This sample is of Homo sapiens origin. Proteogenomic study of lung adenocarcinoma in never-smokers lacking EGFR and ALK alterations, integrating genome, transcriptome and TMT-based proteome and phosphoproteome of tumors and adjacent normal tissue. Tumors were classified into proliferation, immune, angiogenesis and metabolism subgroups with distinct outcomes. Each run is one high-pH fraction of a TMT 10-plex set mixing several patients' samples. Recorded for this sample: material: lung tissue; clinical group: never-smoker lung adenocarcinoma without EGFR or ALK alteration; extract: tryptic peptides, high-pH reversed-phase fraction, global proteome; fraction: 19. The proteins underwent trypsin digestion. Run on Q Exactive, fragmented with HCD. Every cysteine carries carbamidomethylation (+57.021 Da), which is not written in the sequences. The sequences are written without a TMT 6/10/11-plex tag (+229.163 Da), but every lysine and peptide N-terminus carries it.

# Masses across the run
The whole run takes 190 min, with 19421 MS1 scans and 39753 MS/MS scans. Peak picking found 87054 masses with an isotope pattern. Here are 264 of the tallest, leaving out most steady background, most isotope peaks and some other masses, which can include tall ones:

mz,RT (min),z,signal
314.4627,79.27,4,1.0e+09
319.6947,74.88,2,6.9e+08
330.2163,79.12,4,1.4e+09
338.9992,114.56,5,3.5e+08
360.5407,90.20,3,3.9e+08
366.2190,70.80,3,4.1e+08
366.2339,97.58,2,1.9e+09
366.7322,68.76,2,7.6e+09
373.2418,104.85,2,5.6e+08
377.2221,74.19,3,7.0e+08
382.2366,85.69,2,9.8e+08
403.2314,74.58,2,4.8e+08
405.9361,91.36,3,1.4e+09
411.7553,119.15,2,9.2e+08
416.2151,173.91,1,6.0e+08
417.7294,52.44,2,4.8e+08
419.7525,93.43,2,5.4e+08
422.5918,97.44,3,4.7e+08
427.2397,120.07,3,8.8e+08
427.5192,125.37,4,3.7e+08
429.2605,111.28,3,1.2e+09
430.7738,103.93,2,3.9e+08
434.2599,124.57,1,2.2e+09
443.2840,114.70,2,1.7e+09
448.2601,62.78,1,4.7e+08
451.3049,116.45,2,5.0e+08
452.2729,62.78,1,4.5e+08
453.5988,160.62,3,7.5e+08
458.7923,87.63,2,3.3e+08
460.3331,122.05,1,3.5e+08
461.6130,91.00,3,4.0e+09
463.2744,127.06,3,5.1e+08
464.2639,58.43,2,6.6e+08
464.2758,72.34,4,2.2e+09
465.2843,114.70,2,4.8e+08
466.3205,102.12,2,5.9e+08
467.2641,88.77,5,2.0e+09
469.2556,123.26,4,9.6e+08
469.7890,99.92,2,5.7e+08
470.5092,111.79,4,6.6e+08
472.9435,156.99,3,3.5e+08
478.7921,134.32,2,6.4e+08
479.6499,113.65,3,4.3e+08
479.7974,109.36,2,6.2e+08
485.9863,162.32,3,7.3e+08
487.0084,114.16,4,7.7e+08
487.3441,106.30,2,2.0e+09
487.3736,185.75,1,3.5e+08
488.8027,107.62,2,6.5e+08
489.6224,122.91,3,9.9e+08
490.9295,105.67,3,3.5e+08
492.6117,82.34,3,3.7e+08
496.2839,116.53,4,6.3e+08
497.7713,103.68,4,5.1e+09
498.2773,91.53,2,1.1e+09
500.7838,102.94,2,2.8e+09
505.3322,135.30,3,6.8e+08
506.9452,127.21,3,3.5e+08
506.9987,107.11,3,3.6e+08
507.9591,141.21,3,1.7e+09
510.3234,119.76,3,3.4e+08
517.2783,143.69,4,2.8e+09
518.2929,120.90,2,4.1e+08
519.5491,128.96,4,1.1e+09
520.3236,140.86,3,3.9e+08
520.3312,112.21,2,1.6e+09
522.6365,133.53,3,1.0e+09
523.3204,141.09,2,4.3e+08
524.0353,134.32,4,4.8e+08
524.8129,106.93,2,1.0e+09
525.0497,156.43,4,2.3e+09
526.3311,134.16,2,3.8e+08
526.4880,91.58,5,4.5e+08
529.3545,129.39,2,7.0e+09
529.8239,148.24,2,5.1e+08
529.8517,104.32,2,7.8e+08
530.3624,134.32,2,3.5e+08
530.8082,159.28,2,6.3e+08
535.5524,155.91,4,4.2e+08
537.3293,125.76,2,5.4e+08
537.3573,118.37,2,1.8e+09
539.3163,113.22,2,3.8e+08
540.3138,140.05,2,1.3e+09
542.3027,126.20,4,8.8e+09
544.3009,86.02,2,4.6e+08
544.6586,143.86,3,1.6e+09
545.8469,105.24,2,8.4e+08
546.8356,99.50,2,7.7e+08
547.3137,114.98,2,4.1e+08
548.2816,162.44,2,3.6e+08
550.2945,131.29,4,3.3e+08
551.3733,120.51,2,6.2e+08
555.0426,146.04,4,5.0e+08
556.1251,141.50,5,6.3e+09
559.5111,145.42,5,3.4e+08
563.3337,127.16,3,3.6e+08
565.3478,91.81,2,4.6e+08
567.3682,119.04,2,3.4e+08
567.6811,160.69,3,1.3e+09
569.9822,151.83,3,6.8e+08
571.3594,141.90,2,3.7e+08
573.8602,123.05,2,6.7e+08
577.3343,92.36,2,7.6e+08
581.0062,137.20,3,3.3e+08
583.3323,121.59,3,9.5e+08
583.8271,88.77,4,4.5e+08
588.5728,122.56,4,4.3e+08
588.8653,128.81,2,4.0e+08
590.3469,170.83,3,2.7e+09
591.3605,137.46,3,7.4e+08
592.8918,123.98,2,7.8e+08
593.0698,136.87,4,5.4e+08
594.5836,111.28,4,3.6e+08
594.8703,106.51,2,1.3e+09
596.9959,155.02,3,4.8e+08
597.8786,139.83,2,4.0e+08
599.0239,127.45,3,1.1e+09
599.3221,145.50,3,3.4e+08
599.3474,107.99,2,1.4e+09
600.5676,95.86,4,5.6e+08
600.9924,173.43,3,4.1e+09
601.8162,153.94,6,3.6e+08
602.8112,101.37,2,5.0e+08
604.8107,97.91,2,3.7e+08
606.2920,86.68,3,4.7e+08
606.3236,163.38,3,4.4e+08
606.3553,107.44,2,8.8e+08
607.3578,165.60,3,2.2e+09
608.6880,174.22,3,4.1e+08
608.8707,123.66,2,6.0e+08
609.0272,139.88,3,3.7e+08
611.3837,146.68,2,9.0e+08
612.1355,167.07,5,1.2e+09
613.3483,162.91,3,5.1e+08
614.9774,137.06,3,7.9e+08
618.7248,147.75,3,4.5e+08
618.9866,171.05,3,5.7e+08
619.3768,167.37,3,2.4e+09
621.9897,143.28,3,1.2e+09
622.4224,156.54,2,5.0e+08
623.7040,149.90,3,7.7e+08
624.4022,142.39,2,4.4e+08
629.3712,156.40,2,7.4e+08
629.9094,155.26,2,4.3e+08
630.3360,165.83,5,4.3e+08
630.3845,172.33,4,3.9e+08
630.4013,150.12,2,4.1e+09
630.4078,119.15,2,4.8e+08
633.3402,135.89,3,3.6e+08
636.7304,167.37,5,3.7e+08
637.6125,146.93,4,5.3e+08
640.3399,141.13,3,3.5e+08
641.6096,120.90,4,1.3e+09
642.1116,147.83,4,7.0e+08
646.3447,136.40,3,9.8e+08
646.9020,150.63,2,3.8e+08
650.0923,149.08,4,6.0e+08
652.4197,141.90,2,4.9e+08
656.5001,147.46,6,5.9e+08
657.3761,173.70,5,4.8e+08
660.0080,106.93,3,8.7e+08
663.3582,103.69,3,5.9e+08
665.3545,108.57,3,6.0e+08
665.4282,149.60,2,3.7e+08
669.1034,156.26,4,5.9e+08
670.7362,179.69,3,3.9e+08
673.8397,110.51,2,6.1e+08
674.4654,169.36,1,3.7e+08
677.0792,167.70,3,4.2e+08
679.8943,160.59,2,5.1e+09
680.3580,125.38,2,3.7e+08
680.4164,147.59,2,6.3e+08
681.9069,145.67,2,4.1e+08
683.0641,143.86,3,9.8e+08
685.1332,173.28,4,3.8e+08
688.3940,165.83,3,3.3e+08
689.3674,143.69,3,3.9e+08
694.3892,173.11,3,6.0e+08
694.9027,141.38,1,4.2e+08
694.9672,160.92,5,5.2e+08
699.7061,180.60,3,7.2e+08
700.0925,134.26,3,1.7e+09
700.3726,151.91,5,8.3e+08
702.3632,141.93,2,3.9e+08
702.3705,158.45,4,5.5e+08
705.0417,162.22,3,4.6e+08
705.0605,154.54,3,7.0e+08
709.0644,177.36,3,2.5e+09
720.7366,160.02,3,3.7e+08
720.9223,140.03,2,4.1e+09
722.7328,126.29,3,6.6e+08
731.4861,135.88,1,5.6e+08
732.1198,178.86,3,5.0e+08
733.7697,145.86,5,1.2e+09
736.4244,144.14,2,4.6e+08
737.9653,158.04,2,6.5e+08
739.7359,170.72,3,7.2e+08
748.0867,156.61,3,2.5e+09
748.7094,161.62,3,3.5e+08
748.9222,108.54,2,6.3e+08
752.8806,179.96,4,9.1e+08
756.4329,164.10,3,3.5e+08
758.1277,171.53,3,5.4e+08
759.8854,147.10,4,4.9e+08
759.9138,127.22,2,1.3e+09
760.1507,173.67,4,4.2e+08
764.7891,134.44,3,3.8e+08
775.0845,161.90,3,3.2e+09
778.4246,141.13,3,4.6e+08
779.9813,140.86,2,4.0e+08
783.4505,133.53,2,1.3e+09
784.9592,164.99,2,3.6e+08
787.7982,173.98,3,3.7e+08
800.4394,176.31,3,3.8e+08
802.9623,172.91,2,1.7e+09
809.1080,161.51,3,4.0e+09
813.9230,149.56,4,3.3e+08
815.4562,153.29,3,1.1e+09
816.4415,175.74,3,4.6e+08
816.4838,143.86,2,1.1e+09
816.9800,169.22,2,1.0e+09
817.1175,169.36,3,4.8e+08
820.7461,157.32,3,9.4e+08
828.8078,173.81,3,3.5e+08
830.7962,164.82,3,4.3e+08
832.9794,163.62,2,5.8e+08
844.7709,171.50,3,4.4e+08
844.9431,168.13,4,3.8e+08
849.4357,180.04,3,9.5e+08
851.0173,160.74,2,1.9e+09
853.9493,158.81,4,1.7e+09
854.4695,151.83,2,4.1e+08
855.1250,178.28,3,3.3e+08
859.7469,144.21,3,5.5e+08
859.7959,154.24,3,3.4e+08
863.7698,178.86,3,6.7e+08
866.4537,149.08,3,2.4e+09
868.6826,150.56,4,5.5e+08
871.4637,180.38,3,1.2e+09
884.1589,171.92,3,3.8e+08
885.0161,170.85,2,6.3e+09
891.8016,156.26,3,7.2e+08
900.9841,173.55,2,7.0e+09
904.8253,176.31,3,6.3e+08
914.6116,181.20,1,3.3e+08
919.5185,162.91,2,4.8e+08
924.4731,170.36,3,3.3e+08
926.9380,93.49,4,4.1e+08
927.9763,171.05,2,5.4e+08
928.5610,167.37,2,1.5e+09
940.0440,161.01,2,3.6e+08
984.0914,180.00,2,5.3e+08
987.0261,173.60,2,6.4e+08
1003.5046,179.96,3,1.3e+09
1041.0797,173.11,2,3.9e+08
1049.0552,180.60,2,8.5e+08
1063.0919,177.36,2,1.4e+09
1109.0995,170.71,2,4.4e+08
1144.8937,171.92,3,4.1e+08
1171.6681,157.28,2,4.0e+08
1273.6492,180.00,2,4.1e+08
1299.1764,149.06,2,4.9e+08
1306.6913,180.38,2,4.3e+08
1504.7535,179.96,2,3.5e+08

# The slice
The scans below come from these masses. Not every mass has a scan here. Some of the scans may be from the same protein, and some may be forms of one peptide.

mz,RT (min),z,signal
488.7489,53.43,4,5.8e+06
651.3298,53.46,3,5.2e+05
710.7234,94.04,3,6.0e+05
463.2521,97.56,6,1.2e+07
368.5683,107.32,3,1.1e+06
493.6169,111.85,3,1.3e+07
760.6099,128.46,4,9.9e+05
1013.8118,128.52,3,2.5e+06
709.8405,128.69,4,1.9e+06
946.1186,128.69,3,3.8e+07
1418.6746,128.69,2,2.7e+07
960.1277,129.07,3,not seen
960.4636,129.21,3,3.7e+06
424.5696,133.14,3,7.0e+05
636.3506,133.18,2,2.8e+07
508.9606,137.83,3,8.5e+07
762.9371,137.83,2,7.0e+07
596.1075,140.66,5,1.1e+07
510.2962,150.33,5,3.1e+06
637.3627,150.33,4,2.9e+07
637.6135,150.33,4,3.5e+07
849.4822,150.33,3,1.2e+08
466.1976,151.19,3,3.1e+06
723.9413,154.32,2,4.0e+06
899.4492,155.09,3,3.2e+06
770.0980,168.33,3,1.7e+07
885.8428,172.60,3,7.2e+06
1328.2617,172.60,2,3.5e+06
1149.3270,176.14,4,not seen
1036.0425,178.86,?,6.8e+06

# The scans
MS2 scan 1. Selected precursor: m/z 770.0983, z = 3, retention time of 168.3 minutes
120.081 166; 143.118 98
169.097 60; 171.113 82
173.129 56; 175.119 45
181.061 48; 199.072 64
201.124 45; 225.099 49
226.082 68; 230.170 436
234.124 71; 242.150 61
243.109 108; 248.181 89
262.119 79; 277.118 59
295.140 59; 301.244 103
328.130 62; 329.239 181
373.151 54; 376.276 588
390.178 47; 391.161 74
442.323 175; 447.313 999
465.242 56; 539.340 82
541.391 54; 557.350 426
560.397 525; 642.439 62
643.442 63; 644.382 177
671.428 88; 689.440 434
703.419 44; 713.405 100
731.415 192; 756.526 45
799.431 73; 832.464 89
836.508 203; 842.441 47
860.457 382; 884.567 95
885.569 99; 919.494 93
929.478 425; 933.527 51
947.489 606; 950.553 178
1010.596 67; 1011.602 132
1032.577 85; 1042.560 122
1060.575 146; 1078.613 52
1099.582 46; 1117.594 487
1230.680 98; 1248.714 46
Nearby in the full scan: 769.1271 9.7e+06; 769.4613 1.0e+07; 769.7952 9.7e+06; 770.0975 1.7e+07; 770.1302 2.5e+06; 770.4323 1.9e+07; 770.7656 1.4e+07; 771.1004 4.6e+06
Peptide candidates: {"VLDSSESIGLQNFEIAK": "very high"}
Peak labels: 376.276 -> y1, 447.313 -> y2, 560.397 -> y3, 689.440 -> y4, 836.508 -> y5, 950.553 -> y6, 1078.613 -> y7, 1248.714 -> y9, 329.239 -> b1, 442.323 -> b2, 557.350 -> b3, 644.382 -> b4, 731.415 -> b5, 860.457 -> b6, 947.489 -> b7, 1060.575 -> b8, 1117.594 -> b9, 1230.680 -> b10, 671.428 -> y4-H2O, 933.527 -> y6-NH3, 539.340 -> b3-H2O, 713.405 -> b5-H2O, 842.441 -> b6-H2O, 929.478 -> b7-H2O, 1042.560 -> b8-H2O, 1099.582 -> b9-H2O, 301.244 -> a1, 703.419 -> a5, 832.464 -> a6, 919.494 -> a7, 1032.577 -> a8, 143.118 -> IG-CO internal, 171.113 -> IG internal, 173.129 -> SI-CO internal, 201.124 -> SI internal, 234.124 -> NF-CO internal, 242.150 -> LQ internal, 243.109 -> QN internal, 262.119 -> NF internal, 277.118 -> FE internal, 373.151 -> NFE-H2O internal, 390.178 -> QNF internal, 391.161 -> NFE internal, 120.081 -> Imm-F, 230.170 -> cleaved tag

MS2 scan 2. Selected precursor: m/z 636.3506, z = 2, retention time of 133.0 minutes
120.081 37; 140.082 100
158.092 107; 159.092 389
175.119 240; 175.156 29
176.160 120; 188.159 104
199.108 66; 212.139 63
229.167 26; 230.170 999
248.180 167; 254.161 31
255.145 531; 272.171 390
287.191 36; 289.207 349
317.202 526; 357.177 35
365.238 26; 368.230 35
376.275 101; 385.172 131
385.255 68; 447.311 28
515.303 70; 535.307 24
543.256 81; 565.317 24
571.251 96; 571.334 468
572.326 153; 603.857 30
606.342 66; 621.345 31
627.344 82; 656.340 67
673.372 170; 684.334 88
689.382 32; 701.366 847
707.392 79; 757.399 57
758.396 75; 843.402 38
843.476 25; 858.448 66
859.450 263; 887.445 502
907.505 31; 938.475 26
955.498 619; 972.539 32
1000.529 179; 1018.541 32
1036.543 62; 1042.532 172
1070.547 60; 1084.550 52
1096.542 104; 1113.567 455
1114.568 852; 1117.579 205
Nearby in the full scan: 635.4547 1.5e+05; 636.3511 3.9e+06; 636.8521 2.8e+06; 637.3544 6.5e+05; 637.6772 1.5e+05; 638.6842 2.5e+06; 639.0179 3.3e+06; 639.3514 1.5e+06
Peptide candidates: {"SPTGEWLPR": "very high"}
Peak labels: 175.119 -> y1, 272.171 -> y2, 385.255 -> y3, 571.334 -> y4, 757.399 -> y6, 858.448 -> y7, 955.498 -> y8, 317.202 -> b1, 515.303 -> b3, 572.326 -> b4, 701.366 -> b5, 887.445 -> b6, 1000.529 -> b7, 158.092 -> y1-NH3, 254.161 -> y2-H2O, 255.145 -> y2-NH3, 368.230 -> y3-NH3, 938.475 -> y8-NH3, 289.207 -> a1, 673.372 -> a5, 859.450 -> a6, 972.539 -> a7, 627.344 -> p-H2O 2+, 199.108 -> PT internal, 385.172 -> PTGE internal, 571.251 -> PTGEW internal, 684.334 -> PTGEWL internal, 159.092 -> Imm-W, 230.170 -> cleaved tag

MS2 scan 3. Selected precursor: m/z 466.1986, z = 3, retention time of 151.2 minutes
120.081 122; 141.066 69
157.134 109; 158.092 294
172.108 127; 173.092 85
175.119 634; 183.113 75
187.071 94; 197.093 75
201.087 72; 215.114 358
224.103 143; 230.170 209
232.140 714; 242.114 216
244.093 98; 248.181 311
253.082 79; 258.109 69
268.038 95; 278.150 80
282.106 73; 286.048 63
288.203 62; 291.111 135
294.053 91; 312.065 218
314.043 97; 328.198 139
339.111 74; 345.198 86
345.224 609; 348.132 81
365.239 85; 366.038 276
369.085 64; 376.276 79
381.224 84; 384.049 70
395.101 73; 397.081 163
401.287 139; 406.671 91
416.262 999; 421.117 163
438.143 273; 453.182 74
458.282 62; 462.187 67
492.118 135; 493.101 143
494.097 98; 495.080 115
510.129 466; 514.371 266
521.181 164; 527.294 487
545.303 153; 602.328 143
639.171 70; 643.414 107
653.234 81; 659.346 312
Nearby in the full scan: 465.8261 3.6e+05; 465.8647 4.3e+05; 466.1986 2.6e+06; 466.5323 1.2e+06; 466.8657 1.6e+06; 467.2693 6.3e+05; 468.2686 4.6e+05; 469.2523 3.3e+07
Peptide candidates: no reliable match

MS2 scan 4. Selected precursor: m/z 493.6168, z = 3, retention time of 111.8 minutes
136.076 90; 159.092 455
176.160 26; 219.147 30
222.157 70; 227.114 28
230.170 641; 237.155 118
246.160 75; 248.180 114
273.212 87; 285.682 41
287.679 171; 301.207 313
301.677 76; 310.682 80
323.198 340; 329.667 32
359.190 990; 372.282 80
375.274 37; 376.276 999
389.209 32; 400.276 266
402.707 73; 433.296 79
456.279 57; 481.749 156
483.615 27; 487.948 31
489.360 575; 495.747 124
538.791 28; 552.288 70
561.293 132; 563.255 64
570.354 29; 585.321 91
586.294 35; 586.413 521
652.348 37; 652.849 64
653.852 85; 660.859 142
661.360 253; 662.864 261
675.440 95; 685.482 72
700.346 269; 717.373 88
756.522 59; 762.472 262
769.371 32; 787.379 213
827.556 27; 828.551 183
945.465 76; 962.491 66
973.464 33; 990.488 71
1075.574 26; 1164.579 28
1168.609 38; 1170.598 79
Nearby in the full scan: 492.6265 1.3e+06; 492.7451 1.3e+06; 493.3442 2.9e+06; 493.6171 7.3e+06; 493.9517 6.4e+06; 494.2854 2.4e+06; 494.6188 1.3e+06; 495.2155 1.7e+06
Peptide candidates: {"SREDSWLK": "very high"}
Peak labels: 376.276 -> y1, 489.360 -> y2, 675.440 -> y3, 762.472 -> y4, 237.155 -> b2 2+, 301.677 -> b3 2+, 717.373 -> b4, 359.190 -> b4 2+, 402.707 -> b5 2+, 990.488 -> b6, 495.747 -> b6 2+, 552.288 -> b7 2+, 456.279 -> b2-NH3, 585.321 -> b3-NH3, 700.346 -> b4-NH3, 787.379 -> b5-NH3, 973.464 -> b6-NH3, 962.491 -> a6, 159.092 -> Imm-W, 230.170 -> cleaved tag

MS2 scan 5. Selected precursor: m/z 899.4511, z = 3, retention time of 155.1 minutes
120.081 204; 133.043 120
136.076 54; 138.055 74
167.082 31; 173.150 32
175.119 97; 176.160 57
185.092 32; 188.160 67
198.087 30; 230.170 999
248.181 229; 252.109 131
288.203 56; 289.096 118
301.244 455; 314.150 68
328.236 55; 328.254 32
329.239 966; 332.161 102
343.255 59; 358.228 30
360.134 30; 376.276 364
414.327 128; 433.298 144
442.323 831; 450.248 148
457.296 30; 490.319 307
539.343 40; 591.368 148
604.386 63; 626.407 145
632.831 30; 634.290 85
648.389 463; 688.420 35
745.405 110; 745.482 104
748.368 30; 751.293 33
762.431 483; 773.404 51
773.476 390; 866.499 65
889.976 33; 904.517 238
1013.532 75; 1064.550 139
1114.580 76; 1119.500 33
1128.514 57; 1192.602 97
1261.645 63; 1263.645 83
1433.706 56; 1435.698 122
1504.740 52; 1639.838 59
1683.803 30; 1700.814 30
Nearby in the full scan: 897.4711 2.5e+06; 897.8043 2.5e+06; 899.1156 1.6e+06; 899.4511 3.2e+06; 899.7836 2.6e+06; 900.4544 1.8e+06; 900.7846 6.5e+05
Peptide candidates: {"VIPSFMCQAGDFTNHNGTGGK": "very high"}
Peak labels: 376.276 -> y1, 433.298 -> y2, 490.319 -> y3, 591.368 -> y4, 648.389 -> y5, 762.431 -> y6, 450.248 -> y7 2+, 1013.532 -> y8, 1114.580 -> y9, 1261.645 -> y10, 1433.706 -> y12, 1504.740 -> y13, 329.239 -> b1, 442.323 -> b2, 626.407 -> b4, 773.476 -> b5, 904.517 -> b6, 1064.550 -> b7, 1192.602 -> b8, 1263.645 -> b9, 1435.698 -> b11, 1683.803 -> b13, 745.405 -> y6-NH3, 1119.500 -> y19-NH3 2+, 301.244 -> a1, 414.327 -> a2, 745.482 -> a5, 167.082 -> PS-H2O internal, 185.092 -> PS internal, 252.109 -> NH internal, 289.096 -> CQ internal, 314.150 -> PSF-H2O internal, 332.161 -> PSF internal, 360.134 -> CQA internal, 751.293 -> PSFMCQ internal, 120.081 -> Imm-F, 133.043 -> Imm-C(cam), 230.170 -> cleaved tag

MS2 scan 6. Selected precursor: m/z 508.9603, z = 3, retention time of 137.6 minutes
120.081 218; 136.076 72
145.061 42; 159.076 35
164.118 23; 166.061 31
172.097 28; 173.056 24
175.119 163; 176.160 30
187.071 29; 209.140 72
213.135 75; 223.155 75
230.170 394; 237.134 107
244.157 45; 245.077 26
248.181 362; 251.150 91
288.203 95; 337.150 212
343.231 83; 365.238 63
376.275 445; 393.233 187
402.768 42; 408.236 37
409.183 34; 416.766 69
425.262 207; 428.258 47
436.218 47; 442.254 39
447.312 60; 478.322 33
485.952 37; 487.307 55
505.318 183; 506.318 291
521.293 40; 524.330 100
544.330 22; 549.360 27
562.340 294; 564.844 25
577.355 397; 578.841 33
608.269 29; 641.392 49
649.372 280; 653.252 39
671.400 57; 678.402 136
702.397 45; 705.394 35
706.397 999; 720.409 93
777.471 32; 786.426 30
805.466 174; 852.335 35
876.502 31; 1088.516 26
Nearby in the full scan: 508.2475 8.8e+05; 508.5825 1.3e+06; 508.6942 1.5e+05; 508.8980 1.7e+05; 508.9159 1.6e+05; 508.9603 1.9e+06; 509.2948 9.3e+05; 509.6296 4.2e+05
Peptide candidates: {"YLAEVASGEK": "very high"}
Peak labels: 376.275 -> y1, 505.318 -> y2, 562.340 -> y3, 649.372 -> y4, 720.409 -> y5, 393.233 -> b1, 506.318 -> b2, 577.355 -> b3, 706.397 -> b4, 805.466 -> b5, 876.502 -> b6, 487.307 -> y2-H2O, 244.157 -> y2-H2O 2+, 544.330 -> y3-H2O, 702.397 -> y5-H2O, 365.238 -> a1, 478.322 -> a2, 549.360 -> a3, 678.402 -> a4, 777.471 -> a5, 145.061 -> SG internal, 159.076 -> AS internal, 187.071 -> GE internal, 136.076 -> Imm-Y, 230.170 -> cleaved tag

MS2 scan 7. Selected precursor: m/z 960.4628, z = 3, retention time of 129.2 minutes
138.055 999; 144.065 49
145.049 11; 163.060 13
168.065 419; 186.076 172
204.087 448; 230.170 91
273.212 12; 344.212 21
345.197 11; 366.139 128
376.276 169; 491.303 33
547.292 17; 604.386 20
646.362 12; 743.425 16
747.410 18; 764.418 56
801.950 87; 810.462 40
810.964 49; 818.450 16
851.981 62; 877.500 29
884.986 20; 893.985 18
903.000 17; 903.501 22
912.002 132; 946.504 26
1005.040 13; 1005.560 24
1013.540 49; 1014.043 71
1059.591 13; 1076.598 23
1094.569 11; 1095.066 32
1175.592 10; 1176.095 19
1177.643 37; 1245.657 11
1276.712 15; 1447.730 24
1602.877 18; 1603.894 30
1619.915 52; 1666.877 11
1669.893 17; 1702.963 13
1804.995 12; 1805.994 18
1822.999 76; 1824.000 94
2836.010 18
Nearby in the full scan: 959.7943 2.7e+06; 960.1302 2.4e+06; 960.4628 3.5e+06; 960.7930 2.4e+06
Peptide candidates: {"N[Glycan:HexNAc3Hex4]VTAQICIDK picked at isotope +2": "high"}
Peak labels: 376.276 -> y1, 491.303 -> y2, 604.386 -> y3, 764.418 -> y4, 877.500 -> y5, 1005.560 -> y6, 1076.598 -> y7, 1177.643 -> y8, 1276.712 -> y9, 344.212 -> b1, 743.425 -> b5, 138.055 -> ox HexNAc fragment, 144.065 -> ox HexNAc fragment, 168.065 -> ox HexNAc-2H2O, 186.076 -> ox HexNAc-H2O, 204.087 -> ox HexNAc, 366.139 -> ox HexHexNAc, 810.462 -> Y0 2+, 912.002 -> Y1 2+, 1013.540 -> Y2 2+, 1094.569 -> Y3 2+, 1175.592 -> Y4 2+, 1619.915 -> Y0, 1822.999 -> Y1, 230.170 -> cleaved tag, 810.964 -> Y0 2+ M+1, 1014.043 -> Y2 2+ M+1, 1095.066 -> Y3 2+ M+1, 1176.095 -> Y4 2+ M+1, 1824.000 -> Y1 M+1

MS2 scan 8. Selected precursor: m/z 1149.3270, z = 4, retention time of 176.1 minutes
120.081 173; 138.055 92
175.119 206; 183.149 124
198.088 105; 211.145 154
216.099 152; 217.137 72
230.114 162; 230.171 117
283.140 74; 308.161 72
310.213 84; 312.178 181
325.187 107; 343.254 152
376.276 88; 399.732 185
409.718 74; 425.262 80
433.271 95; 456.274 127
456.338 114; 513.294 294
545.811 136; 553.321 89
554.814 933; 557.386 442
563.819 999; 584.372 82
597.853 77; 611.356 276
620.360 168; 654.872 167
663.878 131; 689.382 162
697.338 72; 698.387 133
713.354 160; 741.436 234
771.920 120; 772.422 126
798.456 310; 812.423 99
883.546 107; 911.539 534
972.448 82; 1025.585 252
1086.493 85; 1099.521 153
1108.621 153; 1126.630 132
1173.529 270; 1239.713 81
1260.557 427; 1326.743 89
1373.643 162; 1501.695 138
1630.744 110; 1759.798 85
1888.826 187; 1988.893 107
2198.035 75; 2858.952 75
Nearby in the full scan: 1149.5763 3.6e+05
Peptide candidates: {"LLM[Oxidation]SDGLNTLSSFMLATQLNPLVEEEQLSSNCVCQIHR picked at isotope +1": "low", "LLMSDGLNTLSSFM[Oxidation]LATQLNPLVEEEQLSSNCVCQIHR picked at isotope +1": "very low"}
The fragments leave the site open.
Peak labels (top candidate): 175.119 -> y1, 312.178 -> y2, 425.262 -> y3, 553.321 -> y4, 713.354 -> y5, 812.423 -> y6, 972.448 -> y7, 1086.493 -> y8, 1173.529 -> y9, 1260.557 -> y10, 1373.643 -> y11, 1501.695 -> y12, 1630.744 -> y13, 1759.798 -> y14, 1888.826 -> y15, 2198.035 -> y18, 1099.521 -> y18 2+, 343.254 -> b1, 456.338 -> b2, 741.436 -> b5-CH4SO, 798.456 -> b6-CH4SO, 911.539 -> b7-CH4SO, 1025.585 -> b8-CH4SO, 1126.630 -> b9-CH4SO, 1239.713 -> b10-CH4SO, 1326.743 -> b11-CH4SO, 310.213 -> PLV internal, 325.187 -> LNP internal, 697.338 -> PLVEEE internal, 120.081 -> Imm-F, 230.171 -> cleaved tag

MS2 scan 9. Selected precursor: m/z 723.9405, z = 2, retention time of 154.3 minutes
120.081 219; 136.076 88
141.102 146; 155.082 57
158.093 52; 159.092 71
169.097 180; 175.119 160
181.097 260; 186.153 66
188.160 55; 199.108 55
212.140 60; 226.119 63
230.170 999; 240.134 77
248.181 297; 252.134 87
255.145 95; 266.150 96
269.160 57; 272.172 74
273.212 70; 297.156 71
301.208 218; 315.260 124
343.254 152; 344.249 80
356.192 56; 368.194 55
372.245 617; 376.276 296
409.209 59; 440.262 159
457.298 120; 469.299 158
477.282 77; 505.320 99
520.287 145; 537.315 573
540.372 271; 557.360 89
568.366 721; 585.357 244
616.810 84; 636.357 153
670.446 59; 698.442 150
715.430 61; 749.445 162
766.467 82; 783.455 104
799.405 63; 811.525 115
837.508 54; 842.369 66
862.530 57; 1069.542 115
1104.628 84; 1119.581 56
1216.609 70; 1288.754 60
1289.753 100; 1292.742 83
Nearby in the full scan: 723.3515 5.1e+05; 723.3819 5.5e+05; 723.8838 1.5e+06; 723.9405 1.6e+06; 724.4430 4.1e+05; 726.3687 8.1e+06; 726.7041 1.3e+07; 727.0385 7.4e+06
Peptide candidates: {"INQILMEK": "very high"}
Peak labels: 376.276 -> y1, 505.320 -> y2, 636.357 -> y3, 749.445 -> y4, 862.530 -> y5, 1104.628 -> y7, 343.254 -> b1, 457.298 -> b2, 585.357 -> b3, 698.442 -> b4, 811.525 -> b5, 315.260 -> a1, 557.360 -> a3, 670.446 -> a4, 715.430 -> p-NH3 2+, 230.170 -> cleaved tag

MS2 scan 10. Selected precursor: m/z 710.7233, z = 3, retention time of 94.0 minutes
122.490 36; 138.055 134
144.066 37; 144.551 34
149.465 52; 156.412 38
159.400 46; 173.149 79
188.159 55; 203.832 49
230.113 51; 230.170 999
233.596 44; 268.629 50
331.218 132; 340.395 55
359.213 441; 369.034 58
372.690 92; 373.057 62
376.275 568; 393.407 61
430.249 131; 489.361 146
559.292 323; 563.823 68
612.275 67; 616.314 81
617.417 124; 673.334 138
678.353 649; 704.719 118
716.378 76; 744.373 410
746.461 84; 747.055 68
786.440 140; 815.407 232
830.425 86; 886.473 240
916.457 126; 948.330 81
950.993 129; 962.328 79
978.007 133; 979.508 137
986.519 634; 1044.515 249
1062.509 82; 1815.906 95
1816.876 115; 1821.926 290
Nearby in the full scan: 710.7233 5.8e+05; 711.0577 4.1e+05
Peptide candidates: {"EAEGGAATAGPSREQLK": "very high"}
Peak labels: 376.275 -> y1, 489.361 -> y2, 617.417 -> y3, 746.461 -> y4, 786.440 -> y14 2+, 886.473 -> y16 2+, 359.213 -> b1, 430.249 -> b2, 559.292 -> b3, 616.314 -> b4, 673.334 -> b5, 744.373 -> b6, 815.407 -> b7, 916.457 -> b8, 1044.515 -> b10, 563.823 -> y8-NH3 2+, 331.218 -> a1, 716.378 -> a6, 704.719 -> p-H2O 3+, 230.113 -> TAG internal, 230.170 -> cleaved tag

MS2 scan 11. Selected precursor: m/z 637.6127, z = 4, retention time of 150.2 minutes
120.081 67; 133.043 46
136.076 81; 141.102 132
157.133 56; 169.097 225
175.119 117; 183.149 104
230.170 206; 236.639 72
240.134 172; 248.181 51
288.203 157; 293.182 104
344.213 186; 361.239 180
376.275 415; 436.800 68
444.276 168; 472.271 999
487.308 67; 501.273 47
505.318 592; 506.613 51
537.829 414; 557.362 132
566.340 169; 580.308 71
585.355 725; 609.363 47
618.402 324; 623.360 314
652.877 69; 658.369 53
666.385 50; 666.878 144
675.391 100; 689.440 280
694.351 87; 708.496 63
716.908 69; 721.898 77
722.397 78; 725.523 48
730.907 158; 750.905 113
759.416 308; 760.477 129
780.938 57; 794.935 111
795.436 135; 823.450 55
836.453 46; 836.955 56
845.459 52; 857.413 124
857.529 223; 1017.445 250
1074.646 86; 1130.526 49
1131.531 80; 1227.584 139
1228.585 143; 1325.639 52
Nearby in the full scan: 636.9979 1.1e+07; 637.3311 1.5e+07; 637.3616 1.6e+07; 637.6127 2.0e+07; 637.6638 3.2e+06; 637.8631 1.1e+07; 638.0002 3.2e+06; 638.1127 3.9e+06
Peptide candidates: {"RLLLFSDGNSQGATPAAIEK picked at isotope +1": "very high"}
Peak labels: 376.275 -> y1, 505.318 -> y2, 618.402 -> y3, 689.440 -> y4, 760.477 -> y5, 857.529 -> y6, 725.523 -> b4, 436.800 -> b5 2+, 1074.646 -> b7, 537.829 -> b7 2+, 566.340 -> b8 2+, 623.360 -> b9 2+, 666.878 -> b10 2+, 730.907 -> b11 2+, 759.416 -> b12 2+, 794.935 -> b13 2+, 845.459 -> b14 2+, 487.308 -> y2-H2O, 708.496 -> b4-NH3, 658.369 -> b10-NH3 2+, 721.898 -> b11-H2O 2+, 722.397 -> b11-NH3 2+, 750.905 -> b12-NH3 2+, 836.453 -> b14-H2O 2+, 141.102 -> PA-CO internal, 169.097 -> PA internal, 240.134 -> PAA internal, 120.081 -> Imm-F, 230.170 -> cleaved tag, 795.436 -> b13 2+ M+1, 836.955 -> b14-H2O 2+ M+1

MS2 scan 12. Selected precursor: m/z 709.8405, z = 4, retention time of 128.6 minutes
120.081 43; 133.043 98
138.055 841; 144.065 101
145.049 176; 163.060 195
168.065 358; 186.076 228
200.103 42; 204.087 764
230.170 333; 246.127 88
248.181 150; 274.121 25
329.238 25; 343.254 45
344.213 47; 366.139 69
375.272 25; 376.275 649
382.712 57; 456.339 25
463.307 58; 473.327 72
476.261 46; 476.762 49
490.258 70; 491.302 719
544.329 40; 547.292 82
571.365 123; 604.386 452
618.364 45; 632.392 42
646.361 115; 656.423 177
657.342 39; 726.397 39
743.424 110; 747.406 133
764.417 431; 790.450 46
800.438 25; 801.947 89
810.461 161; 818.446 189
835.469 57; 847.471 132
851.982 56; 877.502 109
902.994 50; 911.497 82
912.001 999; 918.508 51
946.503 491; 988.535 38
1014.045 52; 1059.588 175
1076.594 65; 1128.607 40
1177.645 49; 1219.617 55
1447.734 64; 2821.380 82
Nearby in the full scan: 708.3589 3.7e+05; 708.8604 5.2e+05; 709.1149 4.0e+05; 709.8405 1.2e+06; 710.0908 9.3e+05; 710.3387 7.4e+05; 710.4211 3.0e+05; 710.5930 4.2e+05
Peptide candidates: {"N[Glycan:HexNAc2Hex5]VTAQICIDK": "high"}
Peak labels: 376.275 -> y1, 491.302 -> y2, 604.386 -> y3, 764.417 -> y4, 382.712 -> y4 2+, 877.502 -> y5, 1076.594 -> y7, 1177.645 -> y8, 344.213 -> b1, 544.329 -> b3, 743.424 -> b5, 988.535 -> y6-NH3, 726.397 -> b5-NH3, 138.055 -> ox HexNAc fragment, 144.065 -> ox HexNAc fragment, 168.065 -> ox HexNAc-2H2O, 186.076 -> ox HexNAc-H2O, 204.087 -> ox HexNAc, 366.139 -> ox HexHexNAc, 810.461 -> Y0 2+, 912.001 -> Y1 2+, 200.103 -> AQ internal, 246.127 -> IC-CO internal, 274.121 -> IC internal, 133.043 -> Imm-C(cam), 230.170 -> cleaved tag

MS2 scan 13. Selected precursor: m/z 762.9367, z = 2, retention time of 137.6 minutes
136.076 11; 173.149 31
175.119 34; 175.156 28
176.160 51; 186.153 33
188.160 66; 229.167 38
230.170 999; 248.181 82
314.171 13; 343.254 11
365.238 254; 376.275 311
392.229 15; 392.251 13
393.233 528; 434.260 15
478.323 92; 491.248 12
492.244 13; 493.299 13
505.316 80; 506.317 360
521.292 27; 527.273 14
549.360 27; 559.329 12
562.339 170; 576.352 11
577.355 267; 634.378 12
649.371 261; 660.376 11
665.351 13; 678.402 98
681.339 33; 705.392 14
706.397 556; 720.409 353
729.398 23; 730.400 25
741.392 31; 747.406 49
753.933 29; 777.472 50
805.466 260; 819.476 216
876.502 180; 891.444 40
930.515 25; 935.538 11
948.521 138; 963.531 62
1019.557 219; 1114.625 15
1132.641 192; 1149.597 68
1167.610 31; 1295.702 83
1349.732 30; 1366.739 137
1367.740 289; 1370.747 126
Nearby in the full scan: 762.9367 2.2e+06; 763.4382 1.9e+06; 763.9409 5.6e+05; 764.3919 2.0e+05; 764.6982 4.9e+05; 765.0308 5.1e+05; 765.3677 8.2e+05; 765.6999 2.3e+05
The same neutral mass as scan 6, at another charge and at about the same time. Recurring here: scan 6's b4, b5, b6, y1, y2, y3, y4 and y5.
Peptide candidates: {"YLAEVASGEK": "very high"}
Peak labels: 376.275 -> y1, 505.316 -> y2, 562.339 -> y3, 649.371 -> y4, 720.409 -> y5, 819.476 -> y6, 948.521 -> y7, 1019.557 -> y8, 1132.641 -> y9, 393.233 -> b1, 506.317 -> b2, 577.355 -> b3, 706.397 -> b4, 805.466 -> b5, 876.502 -> b6, 963.531 -> b7, 1149.597 -> b9, 930.515 -> y7-H2O, 1114.625 -> y9-H2O, 365.238 -> a1, 478.323 -> a2, 549.360 -> a3, 678.402 -> a4, 777.472 -> a5, 935.538 -> a7, 753.933 -> p-H2O 2+, 314.171 -> LAE internal, 136.076 -> Imm-Y, 230.170 -> cleaved tag

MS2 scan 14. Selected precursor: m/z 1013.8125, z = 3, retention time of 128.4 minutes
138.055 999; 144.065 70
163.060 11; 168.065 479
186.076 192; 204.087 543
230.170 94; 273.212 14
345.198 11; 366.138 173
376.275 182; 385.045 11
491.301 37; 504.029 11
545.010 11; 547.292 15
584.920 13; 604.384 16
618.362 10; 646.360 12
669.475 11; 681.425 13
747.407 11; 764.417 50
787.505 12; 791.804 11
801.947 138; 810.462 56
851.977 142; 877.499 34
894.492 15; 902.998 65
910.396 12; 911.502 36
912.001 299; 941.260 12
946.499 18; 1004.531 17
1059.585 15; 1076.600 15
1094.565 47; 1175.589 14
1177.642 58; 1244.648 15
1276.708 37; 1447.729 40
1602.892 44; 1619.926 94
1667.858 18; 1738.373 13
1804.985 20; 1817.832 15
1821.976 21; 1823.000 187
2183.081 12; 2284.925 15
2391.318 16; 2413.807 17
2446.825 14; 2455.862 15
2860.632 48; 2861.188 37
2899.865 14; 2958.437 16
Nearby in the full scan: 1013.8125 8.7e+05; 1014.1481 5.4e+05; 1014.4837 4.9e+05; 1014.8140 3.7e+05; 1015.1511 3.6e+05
Peptide candidates: {"N[Glycan:HexNAc3Hex5]VTAQICIDK": "high"}
Peak labels: 376.275 -> y1, 491.301 -> y2, 604.384 -> y3, 764.417 -> y4, 877.499 -> y5, 1076.600 -> y7, 1177.642 -> y8, 1276.708 -> y9, 1244.648 -> b9, 138.055 -> ox HexNAc fragment, 144.065 -> ox HexNAc fragment, 168.065 -> ox HexNAc-2H2O, 186.076 -> ox HexNAc-H2O, 204.087 -> ox HexNAc, 366.138 -> ox HexHexNAc, 810.462 -> Y0 2+, 912.001 -> Y1 2+, 1094.565 -> Y3 2+, 1175.589 -> Y4 2+, 1619.926 -> Y0, 1823.000 -> Y1, 230.170 -> cleaved tag

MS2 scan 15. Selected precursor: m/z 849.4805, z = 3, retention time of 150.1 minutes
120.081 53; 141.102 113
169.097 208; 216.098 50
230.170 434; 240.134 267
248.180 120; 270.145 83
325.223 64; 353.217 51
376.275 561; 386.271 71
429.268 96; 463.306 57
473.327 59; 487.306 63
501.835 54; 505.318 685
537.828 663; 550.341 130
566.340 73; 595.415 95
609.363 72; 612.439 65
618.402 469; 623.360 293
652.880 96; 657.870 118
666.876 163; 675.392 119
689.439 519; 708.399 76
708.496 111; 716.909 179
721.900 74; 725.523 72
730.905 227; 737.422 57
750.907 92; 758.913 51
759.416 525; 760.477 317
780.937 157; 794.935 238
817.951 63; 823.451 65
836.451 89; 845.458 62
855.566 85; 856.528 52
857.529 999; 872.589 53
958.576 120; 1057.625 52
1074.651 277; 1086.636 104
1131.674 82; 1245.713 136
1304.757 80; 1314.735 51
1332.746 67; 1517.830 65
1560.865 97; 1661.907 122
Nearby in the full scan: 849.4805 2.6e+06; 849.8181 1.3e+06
Peptide candidates: {"RLLLFSDGNSQGATPAAIEK": "very high"}
Peak labels: 376.275 -> y1, 505.318 -> y2, 618.402 -> y3, 689.439 -> y4, 760.477 -> y5, 857.529 -> y6, 429.268 -> y6 2+, 958.576 -> y7, 1086.636 -> y9, 386.271 -> b1, 612.439 -> b3, 725.523 -> b4, 872.589 -> b5, 1074.651 -> b7, 537.828 -> b7 2+, 1131.674 -> b8, 566.340 -> b8 2+, 1245.713 -> b9, 623.360 -> b9 2+, 1332.746 -> b10, 666.876 -> b10 2+, 730.905 -> b11 2+, 1517.830 -> b12, 759.416 -> b12 2+, 794.935 -> b13 2+, 845.458 -> b14 2+, 487.306 -> y2-H2O, 595.415 -> b3-NH3, 708.496 -> b4-NH3, 855.566 -> b5-NH3, 1057.625 -> b7-NH3, 1314.735 -> b10-H2O, 657.870 -> b10-H2O 2+, 721.900 -> b11-H2O 2+, 750.907 -> b12-NH3 2+, 836.451 -> b14-H2O 2+, 1304.757 -> a10, 141.102 -> PA-CO internal, 169.097 -> PA internal, 216.098 -> SQ internal, 240.134 -> PAA internal, 270.145 -> ATP internal, 353.217 -> PAAI internal, 120.081 -> Imm-F, 230.170 -> cleaved tag

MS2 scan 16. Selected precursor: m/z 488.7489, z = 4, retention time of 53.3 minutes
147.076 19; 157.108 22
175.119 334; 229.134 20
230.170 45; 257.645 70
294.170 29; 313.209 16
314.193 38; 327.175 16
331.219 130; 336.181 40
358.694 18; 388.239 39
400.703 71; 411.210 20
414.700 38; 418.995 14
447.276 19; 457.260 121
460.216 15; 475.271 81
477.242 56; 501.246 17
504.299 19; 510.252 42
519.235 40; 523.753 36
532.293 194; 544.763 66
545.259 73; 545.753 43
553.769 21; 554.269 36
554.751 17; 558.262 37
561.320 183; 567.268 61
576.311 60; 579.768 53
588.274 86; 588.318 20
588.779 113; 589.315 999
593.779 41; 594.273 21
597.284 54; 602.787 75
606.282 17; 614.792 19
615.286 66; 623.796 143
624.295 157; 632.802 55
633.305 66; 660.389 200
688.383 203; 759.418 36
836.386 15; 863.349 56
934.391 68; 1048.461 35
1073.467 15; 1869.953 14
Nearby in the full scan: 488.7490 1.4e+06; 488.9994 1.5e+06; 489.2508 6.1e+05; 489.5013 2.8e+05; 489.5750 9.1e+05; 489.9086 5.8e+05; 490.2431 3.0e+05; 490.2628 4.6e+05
Peptide candidates: {"TGSGGVASSSESNRDRR": "very high"}
Peak labels: 175.119 -> y1, 510.252 -> y8 2+, 553.769 -> y9 2+, 597.284 -> y10 2+, 632.802 -> y11 2+, 331.219 -> b1, 388.239 -> b2, 475.271 -> b3, 532.293 -> b4, 589.315 -> b5, 688.383 -> b6, 759.418 -> b7, 157.108 -> y1-H2O, 313.209 -> y2-H2O, 314.193 -> y2-NH3, 501.246 -> y8-H2O 2+, 544.763 -> y9-H2O 2+, 545.259 -> y9-NH3 2+, 588.274 -> y10-H2O 2+, 623.796 -> y11-H2O 2+, 624.295 -> y11-NH3 2+, 457.260 -> b3-H2O, 447.276 -> a3, 504.299 -> a4, 561.320 -> a5, 660.389 -> a6, 230.170 -> cleaved tag, 588.779 -> y10-H2O 2+ M+1, 633.305 -> y11 2+ M+1

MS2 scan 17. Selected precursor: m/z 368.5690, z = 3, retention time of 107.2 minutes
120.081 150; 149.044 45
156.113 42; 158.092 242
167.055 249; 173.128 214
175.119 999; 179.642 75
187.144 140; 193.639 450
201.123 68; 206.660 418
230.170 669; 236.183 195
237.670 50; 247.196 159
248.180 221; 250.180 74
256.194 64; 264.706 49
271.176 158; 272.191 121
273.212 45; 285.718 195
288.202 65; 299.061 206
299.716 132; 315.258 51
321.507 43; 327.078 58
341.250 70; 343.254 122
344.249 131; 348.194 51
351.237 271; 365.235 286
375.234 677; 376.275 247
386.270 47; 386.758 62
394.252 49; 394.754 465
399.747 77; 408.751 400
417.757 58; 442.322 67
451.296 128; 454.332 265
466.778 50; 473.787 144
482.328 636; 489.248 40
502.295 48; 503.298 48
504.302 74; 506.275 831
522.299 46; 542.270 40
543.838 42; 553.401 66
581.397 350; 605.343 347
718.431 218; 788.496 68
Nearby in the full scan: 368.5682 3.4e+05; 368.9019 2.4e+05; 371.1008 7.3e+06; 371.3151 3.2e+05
Peptide candidates: {"RLVMSIR": "very high"}
Peak labels: 175.119 -> y1, 288.202 -> y2, 375.234 -> y3, 506.275 -> y4, 605.343 -> y5, 718.431 -> y6, 386.270 -> b1, 193.639 -> b1 2+, 250.180 -> b2 2+, 299.716 -> b3 2+, 365.235 -> b4 2+, 408.751 -> b5 2+, 158.092 -> y1-NH3, 271.176 -> y2-NH3, 489.248 -> y4-NH3, 482.328 -> b2-NH3, 581.397 -> b3-NH3, 399.747 -> b5-H2O 2+, 173.128 -> SI-CO internal, 201.123 -> SI internal, 230.170 -> cleaved tag

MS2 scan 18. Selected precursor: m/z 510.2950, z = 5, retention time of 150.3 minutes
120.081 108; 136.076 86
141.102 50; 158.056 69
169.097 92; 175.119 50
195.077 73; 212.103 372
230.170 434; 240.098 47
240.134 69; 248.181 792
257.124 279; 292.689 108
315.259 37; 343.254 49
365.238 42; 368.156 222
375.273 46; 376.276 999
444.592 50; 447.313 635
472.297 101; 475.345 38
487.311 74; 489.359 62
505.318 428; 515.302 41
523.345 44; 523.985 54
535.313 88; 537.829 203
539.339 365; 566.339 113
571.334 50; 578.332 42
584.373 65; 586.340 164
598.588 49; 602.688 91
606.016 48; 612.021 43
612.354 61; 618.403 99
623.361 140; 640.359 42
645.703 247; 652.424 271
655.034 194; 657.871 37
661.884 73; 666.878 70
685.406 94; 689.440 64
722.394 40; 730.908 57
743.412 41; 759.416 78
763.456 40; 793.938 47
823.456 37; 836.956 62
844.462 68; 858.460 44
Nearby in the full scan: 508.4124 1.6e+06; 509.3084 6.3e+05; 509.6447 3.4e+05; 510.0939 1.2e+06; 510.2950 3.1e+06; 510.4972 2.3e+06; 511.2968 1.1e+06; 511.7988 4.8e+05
Peptide candidates: {"RLLLFSDGNSQGATPAAIEK picked at isotope +1": "very high"}
Peak labels: 376.276 -> y1, 505.318 -> y2, 618.403 -> y3, 689.440 -> y4, 537.829 -> b7 2+, 566.339 -> b8 2+, 623.361 -> b9 2+, 666.878 -> b10 2+, 730.908 -> b11 2+, 759.416 -> b12 2+, 487.311 -> y2-H2O, 535.313 -> y9-NH3 2+, 657.871 -> b10-H2O 2+, 722.394 -> b11-NH3 2+, 240.134 -> PAA internal, 257.124 -> QGA internal, 120.081 -> Imm-F, 230.170 -> cleaved tag

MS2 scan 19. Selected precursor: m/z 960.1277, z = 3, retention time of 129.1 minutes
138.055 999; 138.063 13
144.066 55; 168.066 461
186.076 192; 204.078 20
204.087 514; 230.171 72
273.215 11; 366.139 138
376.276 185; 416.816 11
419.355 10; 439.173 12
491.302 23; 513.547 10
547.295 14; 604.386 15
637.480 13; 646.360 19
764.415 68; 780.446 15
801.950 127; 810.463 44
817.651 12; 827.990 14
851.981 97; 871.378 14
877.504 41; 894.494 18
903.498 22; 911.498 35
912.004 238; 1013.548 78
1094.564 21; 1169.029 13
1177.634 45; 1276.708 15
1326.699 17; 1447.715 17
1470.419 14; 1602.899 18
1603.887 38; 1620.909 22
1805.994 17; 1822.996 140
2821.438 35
Peptide candidates: {"N[Glycan:HexNAc3Hex4]VTAQICIDK picked at isotope +1": "high"}
Peak labels: 376.276 -> y1, 491.302 -> y2, 604.386 -> y3, 764.415 -> y4, 877.504 -> y5, 1177.634 -> y8, 1276.708 -> y9, 138.055 -> ox HexNAc fragment, 144.066 -> ox HexNAc fragment, 168.066 -> ox HexNAc-2H2O, 186.076 -> ox HexNAc-H2O, 204.087 -> ox HexNAc, 366.139 -> ox HexHexNAc, 810.463 -> Y0 2+, 912.004 -> Y1 2+, 1013.548 -> Y2 2+, 1094.564 -> Y3 2+, 1822.996 -> Y1, 230.171 -> cleaved tag

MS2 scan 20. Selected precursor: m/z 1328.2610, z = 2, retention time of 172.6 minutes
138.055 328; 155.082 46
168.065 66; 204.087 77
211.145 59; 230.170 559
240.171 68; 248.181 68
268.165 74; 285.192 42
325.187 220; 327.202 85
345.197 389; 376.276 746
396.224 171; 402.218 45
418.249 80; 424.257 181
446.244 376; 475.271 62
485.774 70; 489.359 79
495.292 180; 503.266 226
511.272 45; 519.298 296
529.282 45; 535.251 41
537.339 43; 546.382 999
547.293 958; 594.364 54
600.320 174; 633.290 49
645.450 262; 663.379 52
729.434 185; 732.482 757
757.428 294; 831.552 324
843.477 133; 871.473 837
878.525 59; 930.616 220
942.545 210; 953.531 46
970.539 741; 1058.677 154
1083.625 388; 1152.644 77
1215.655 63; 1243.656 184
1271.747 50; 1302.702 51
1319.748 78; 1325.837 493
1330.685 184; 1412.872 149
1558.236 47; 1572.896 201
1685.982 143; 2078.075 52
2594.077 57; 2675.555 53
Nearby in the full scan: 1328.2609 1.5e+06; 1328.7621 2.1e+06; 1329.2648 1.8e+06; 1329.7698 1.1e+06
Peptide candidates: {"DTTPLNVLCSPGIQVVSVGIK": "very high"}
Peak labels: 376.276 -> y1, 489.359 -> y2, 546.382 -> y3, 645.450 -> y4, 732.482 -> y5, 831.552 -> y6, 930.616 -> y7, 1058.677 -> y8, 1325.837 -> y11, 1412.872 -> y12, 1572.896 -> y13, 1685.982 -> y14, 345.197 -> b1, 446.244 -> b2, 547.293 -> b3, 757.428 -> b5, 871.473 -> b6, 970.539 -> b7, 1083.625 -> b8, 1243.656 -> b9, 1330.685 -> b10, 529.282 -> b3-H2O, 418.249 -> a2, 519.298 -> a3, 729.434 -> a5, 843.477 -> a6, 942.545 -> a7, 1215.655 -> a9, 1319.748 -> p-NH3 2+, 155.082 -> PG internal, 211.145 -> PL internal, 268.165 -> PGI internal, 325.187 -> PLN internal, 327.202 -> LNV internal, 396.224 -> PGIQ internal, 424.257 -> PLNV internal, 495.292 -> PGIQV internal, 537.339 -> PLNVL internal, 594.364 -> PGIQVV internal, 230.170 -> cleaved tag

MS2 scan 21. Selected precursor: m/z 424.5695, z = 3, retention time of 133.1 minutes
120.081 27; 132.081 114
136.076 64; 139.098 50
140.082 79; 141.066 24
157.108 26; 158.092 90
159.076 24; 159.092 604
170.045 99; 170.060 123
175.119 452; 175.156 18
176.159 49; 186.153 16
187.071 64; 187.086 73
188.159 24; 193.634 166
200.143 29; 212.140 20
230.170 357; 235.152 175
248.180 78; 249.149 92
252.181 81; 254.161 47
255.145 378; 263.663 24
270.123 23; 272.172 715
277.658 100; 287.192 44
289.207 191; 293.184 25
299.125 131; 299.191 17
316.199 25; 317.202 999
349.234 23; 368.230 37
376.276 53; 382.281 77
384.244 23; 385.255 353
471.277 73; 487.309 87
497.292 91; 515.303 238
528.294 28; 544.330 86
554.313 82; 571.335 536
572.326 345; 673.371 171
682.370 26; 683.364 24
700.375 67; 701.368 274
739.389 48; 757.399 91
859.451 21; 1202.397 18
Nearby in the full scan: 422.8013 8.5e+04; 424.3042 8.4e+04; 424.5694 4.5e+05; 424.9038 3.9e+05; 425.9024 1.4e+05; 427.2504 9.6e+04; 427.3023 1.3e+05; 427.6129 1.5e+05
Same neutral mass as scan 2, in a different charge state and at about the same time. Shared peaks include scan 2's b3, b4, b5, y1, y2, y3, y4 and y6.
Peptide candidates: {"SPTGEWLPR": "very high"}
Peak labels: 175.119 -> y1, 272.172 -> y2, 385.255 -> y3, 571.335 -> y4, 700.375 -> y5, 757.399 -> y6, 317.202 -> b1, 515.303 -> b3, 572.326 -> b4, 701.368 -> b5, 157.108 -> y1-H2O, 158.092 -> y1-NH3, 254.161 -> y2-H2O, 255.145 -> y2-NH3, 368.230 -> y3-NH3, 277.658 -> y4-NH3 2+, 682.370 -> y5-H2O, 739.389 -> y6-H2O, 497.292 -> b3-H2O, 554.313 -> b4-H2O, 289.207 -> a1, 487.309 -> a3, 544.330 -> a4, 673.371 -> a5, 141.066 -> TG-H2O internal, 159.076 -> TG internal, 187.071 -> GE internal, 159.092 -> Imm-W, 230.170 -> cleaved tag

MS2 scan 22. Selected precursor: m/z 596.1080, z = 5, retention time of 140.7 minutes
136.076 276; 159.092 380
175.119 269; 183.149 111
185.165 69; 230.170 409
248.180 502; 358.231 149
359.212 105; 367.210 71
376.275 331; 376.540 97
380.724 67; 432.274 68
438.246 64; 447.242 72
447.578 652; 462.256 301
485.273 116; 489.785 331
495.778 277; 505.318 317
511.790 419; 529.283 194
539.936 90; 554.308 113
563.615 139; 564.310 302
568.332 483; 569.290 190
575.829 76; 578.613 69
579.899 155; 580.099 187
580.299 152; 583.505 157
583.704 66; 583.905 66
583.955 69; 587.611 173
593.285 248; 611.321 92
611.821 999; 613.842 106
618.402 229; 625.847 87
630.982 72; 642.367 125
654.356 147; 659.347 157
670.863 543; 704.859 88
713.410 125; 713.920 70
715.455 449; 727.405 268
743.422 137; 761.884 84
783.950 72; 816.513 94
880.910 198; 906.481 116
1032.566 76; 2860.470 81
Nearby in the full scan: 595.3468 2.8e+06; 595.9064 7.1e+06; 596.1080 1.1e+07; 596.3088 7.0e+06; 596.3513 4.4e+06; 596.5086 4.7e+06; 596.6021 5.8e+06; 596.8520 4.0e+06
Peptide candidates: {"EFKDEDWNM[Oxidation]GDIVYTLTNRR": "high"}
Peak labels: 175.119 -> y1, 380.724 -> y6 2+, 462.256 -> y7 2+, 511.790 -> y8 2+, 568.332 -> y9 2+, 625.847 -> y10 2+, 654.356 -> y11 2+, 359.212 -> b1, 432.274 -> b3 2+, 489.785 -> b4 2+, 554.308 -> b5 2+, 611.821 -> b6 2+, 704.859 -> b7 2+, 761.884 -> b8 2+, 529.283 -> y4-NH3, 642.367 -> y5-NH3, 906.481 -> y7-NH3, 136.076 -> Imm-Y, 159.092 -> Imm-W, 230.170 -> cleaved tag

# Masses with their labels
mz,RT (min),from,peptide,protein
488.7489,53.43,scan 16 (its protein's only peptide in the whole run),TGSGGVASSSESNRDRR,SF3A2 (rests on one peptide)
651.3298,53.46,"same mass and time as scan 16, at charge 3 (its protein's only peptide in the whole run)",TGSGGVASSSESNRDRR,SF3A2 (rests on one peptide)
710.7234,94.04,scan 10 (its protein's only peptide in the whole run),EAEGGAATAGPSREQLK,VPS18 (rests on one peptide)
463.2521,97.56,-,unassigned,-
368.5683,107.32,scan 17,RLVMSIR,RPA1 (or a close relative)
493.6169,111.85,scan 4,SREDSWLK,NIPSNAP2
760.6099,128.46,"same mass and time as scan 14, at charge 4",N[Glycan:HexNAc3Hex5]VTAQICIDK,COL6A1
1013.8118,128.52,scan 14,N[Glycan:HexNAc3Hex5]VTAQICIDK,COL6A1
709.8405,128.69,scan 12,N[Glycan:HexNAc2Hex5]VTAQICIDK,COL6A1
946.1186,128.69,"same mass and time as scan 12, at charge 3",N[Glycan:HexNAc2Hex5]VTAQICIDK,COL6A1
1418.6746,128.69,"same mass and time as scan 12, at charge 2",N[Glycan:HexNAc2Hex5]VTAQICIDK,COL6A1
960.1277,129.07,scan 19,N[Glycan:HexNAc3Hex4]VTAQICIDK picked at isotope +1,COL6A1
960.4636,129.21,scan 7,N[Glycan:HexNAc3Hex4]VTAQICIDK picked at isotope +2,COL6A1
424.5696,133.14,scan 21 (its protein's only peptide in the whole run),SPTGEWLPR,SFTPB (rests on one peptide)
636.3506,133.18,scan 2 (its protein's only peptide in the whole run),SPTGEWLPR,SFTPB (rests on one peptide)
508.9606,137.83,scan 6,YLAEVASGEK,YWHAH
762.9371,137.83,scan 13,YLAEVASGEK,YWHAH
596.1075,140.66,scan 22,EFKDEDWNM[Oxidation]GDIVYTLTNRR,GBE1
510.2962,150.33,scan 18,RLLLFSDGNSQGATPAAIEK picked at isotope +1,COL6A1
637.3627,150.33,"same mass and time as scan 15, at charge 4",RLLLFSDGNSQGATPAAIEK,COL6A1
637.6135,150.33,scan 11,RLLLFSDGNSQGATPAAIEK picked at isotope +1,COL6A1
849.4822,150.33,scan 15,RLLLFSDGNSQGATPAAIEK,COL6A1
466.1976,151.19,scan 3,unassigned,-
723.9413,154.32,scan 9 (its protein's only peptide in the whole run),INQILMEK,INTS3 (or a close relative) (rests on one peptide)
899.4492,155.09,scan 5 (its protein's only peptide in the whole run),VIPSFMCQAGDFTNHNGTGGK,PPIF (rests on one peptide)
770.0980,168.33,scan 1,VLDSSESIGLQNFEIAK,COL6A1
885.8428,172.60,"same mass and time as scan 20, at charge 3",DTTPLNVLCSPGIQVVSVGIK,COL6A1
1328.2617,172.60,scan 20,DTTPLNVLCSPGIQVVSVGIK,COL6A1
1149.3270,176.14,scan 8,LLM[Oxidation]SDGLNTLSSFMLATQLNPLVEEEQLSSNCVCQIHR picked at isotope +1 (site uncertain),RPA1
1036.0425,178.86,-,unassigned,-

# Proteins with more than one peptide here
- Scans 1, 7, 11, 12, 14, 15, 18, 19 and 20: 4 peptides of Collagen alpha-1(VI) chain (COL6A1, P12109). These scans cover residues 619-635, 737-757, 804-813 and 938-957 of its 1028 residues.
- Scans 8 and 17: 2 peptides of Replication protein A 70 kDa DNA-binding subunit (RPA1, P27694). These scans cover residues 44-81 and 605-611 of its 616 residues. 1 of the peptides could also come from a close relative.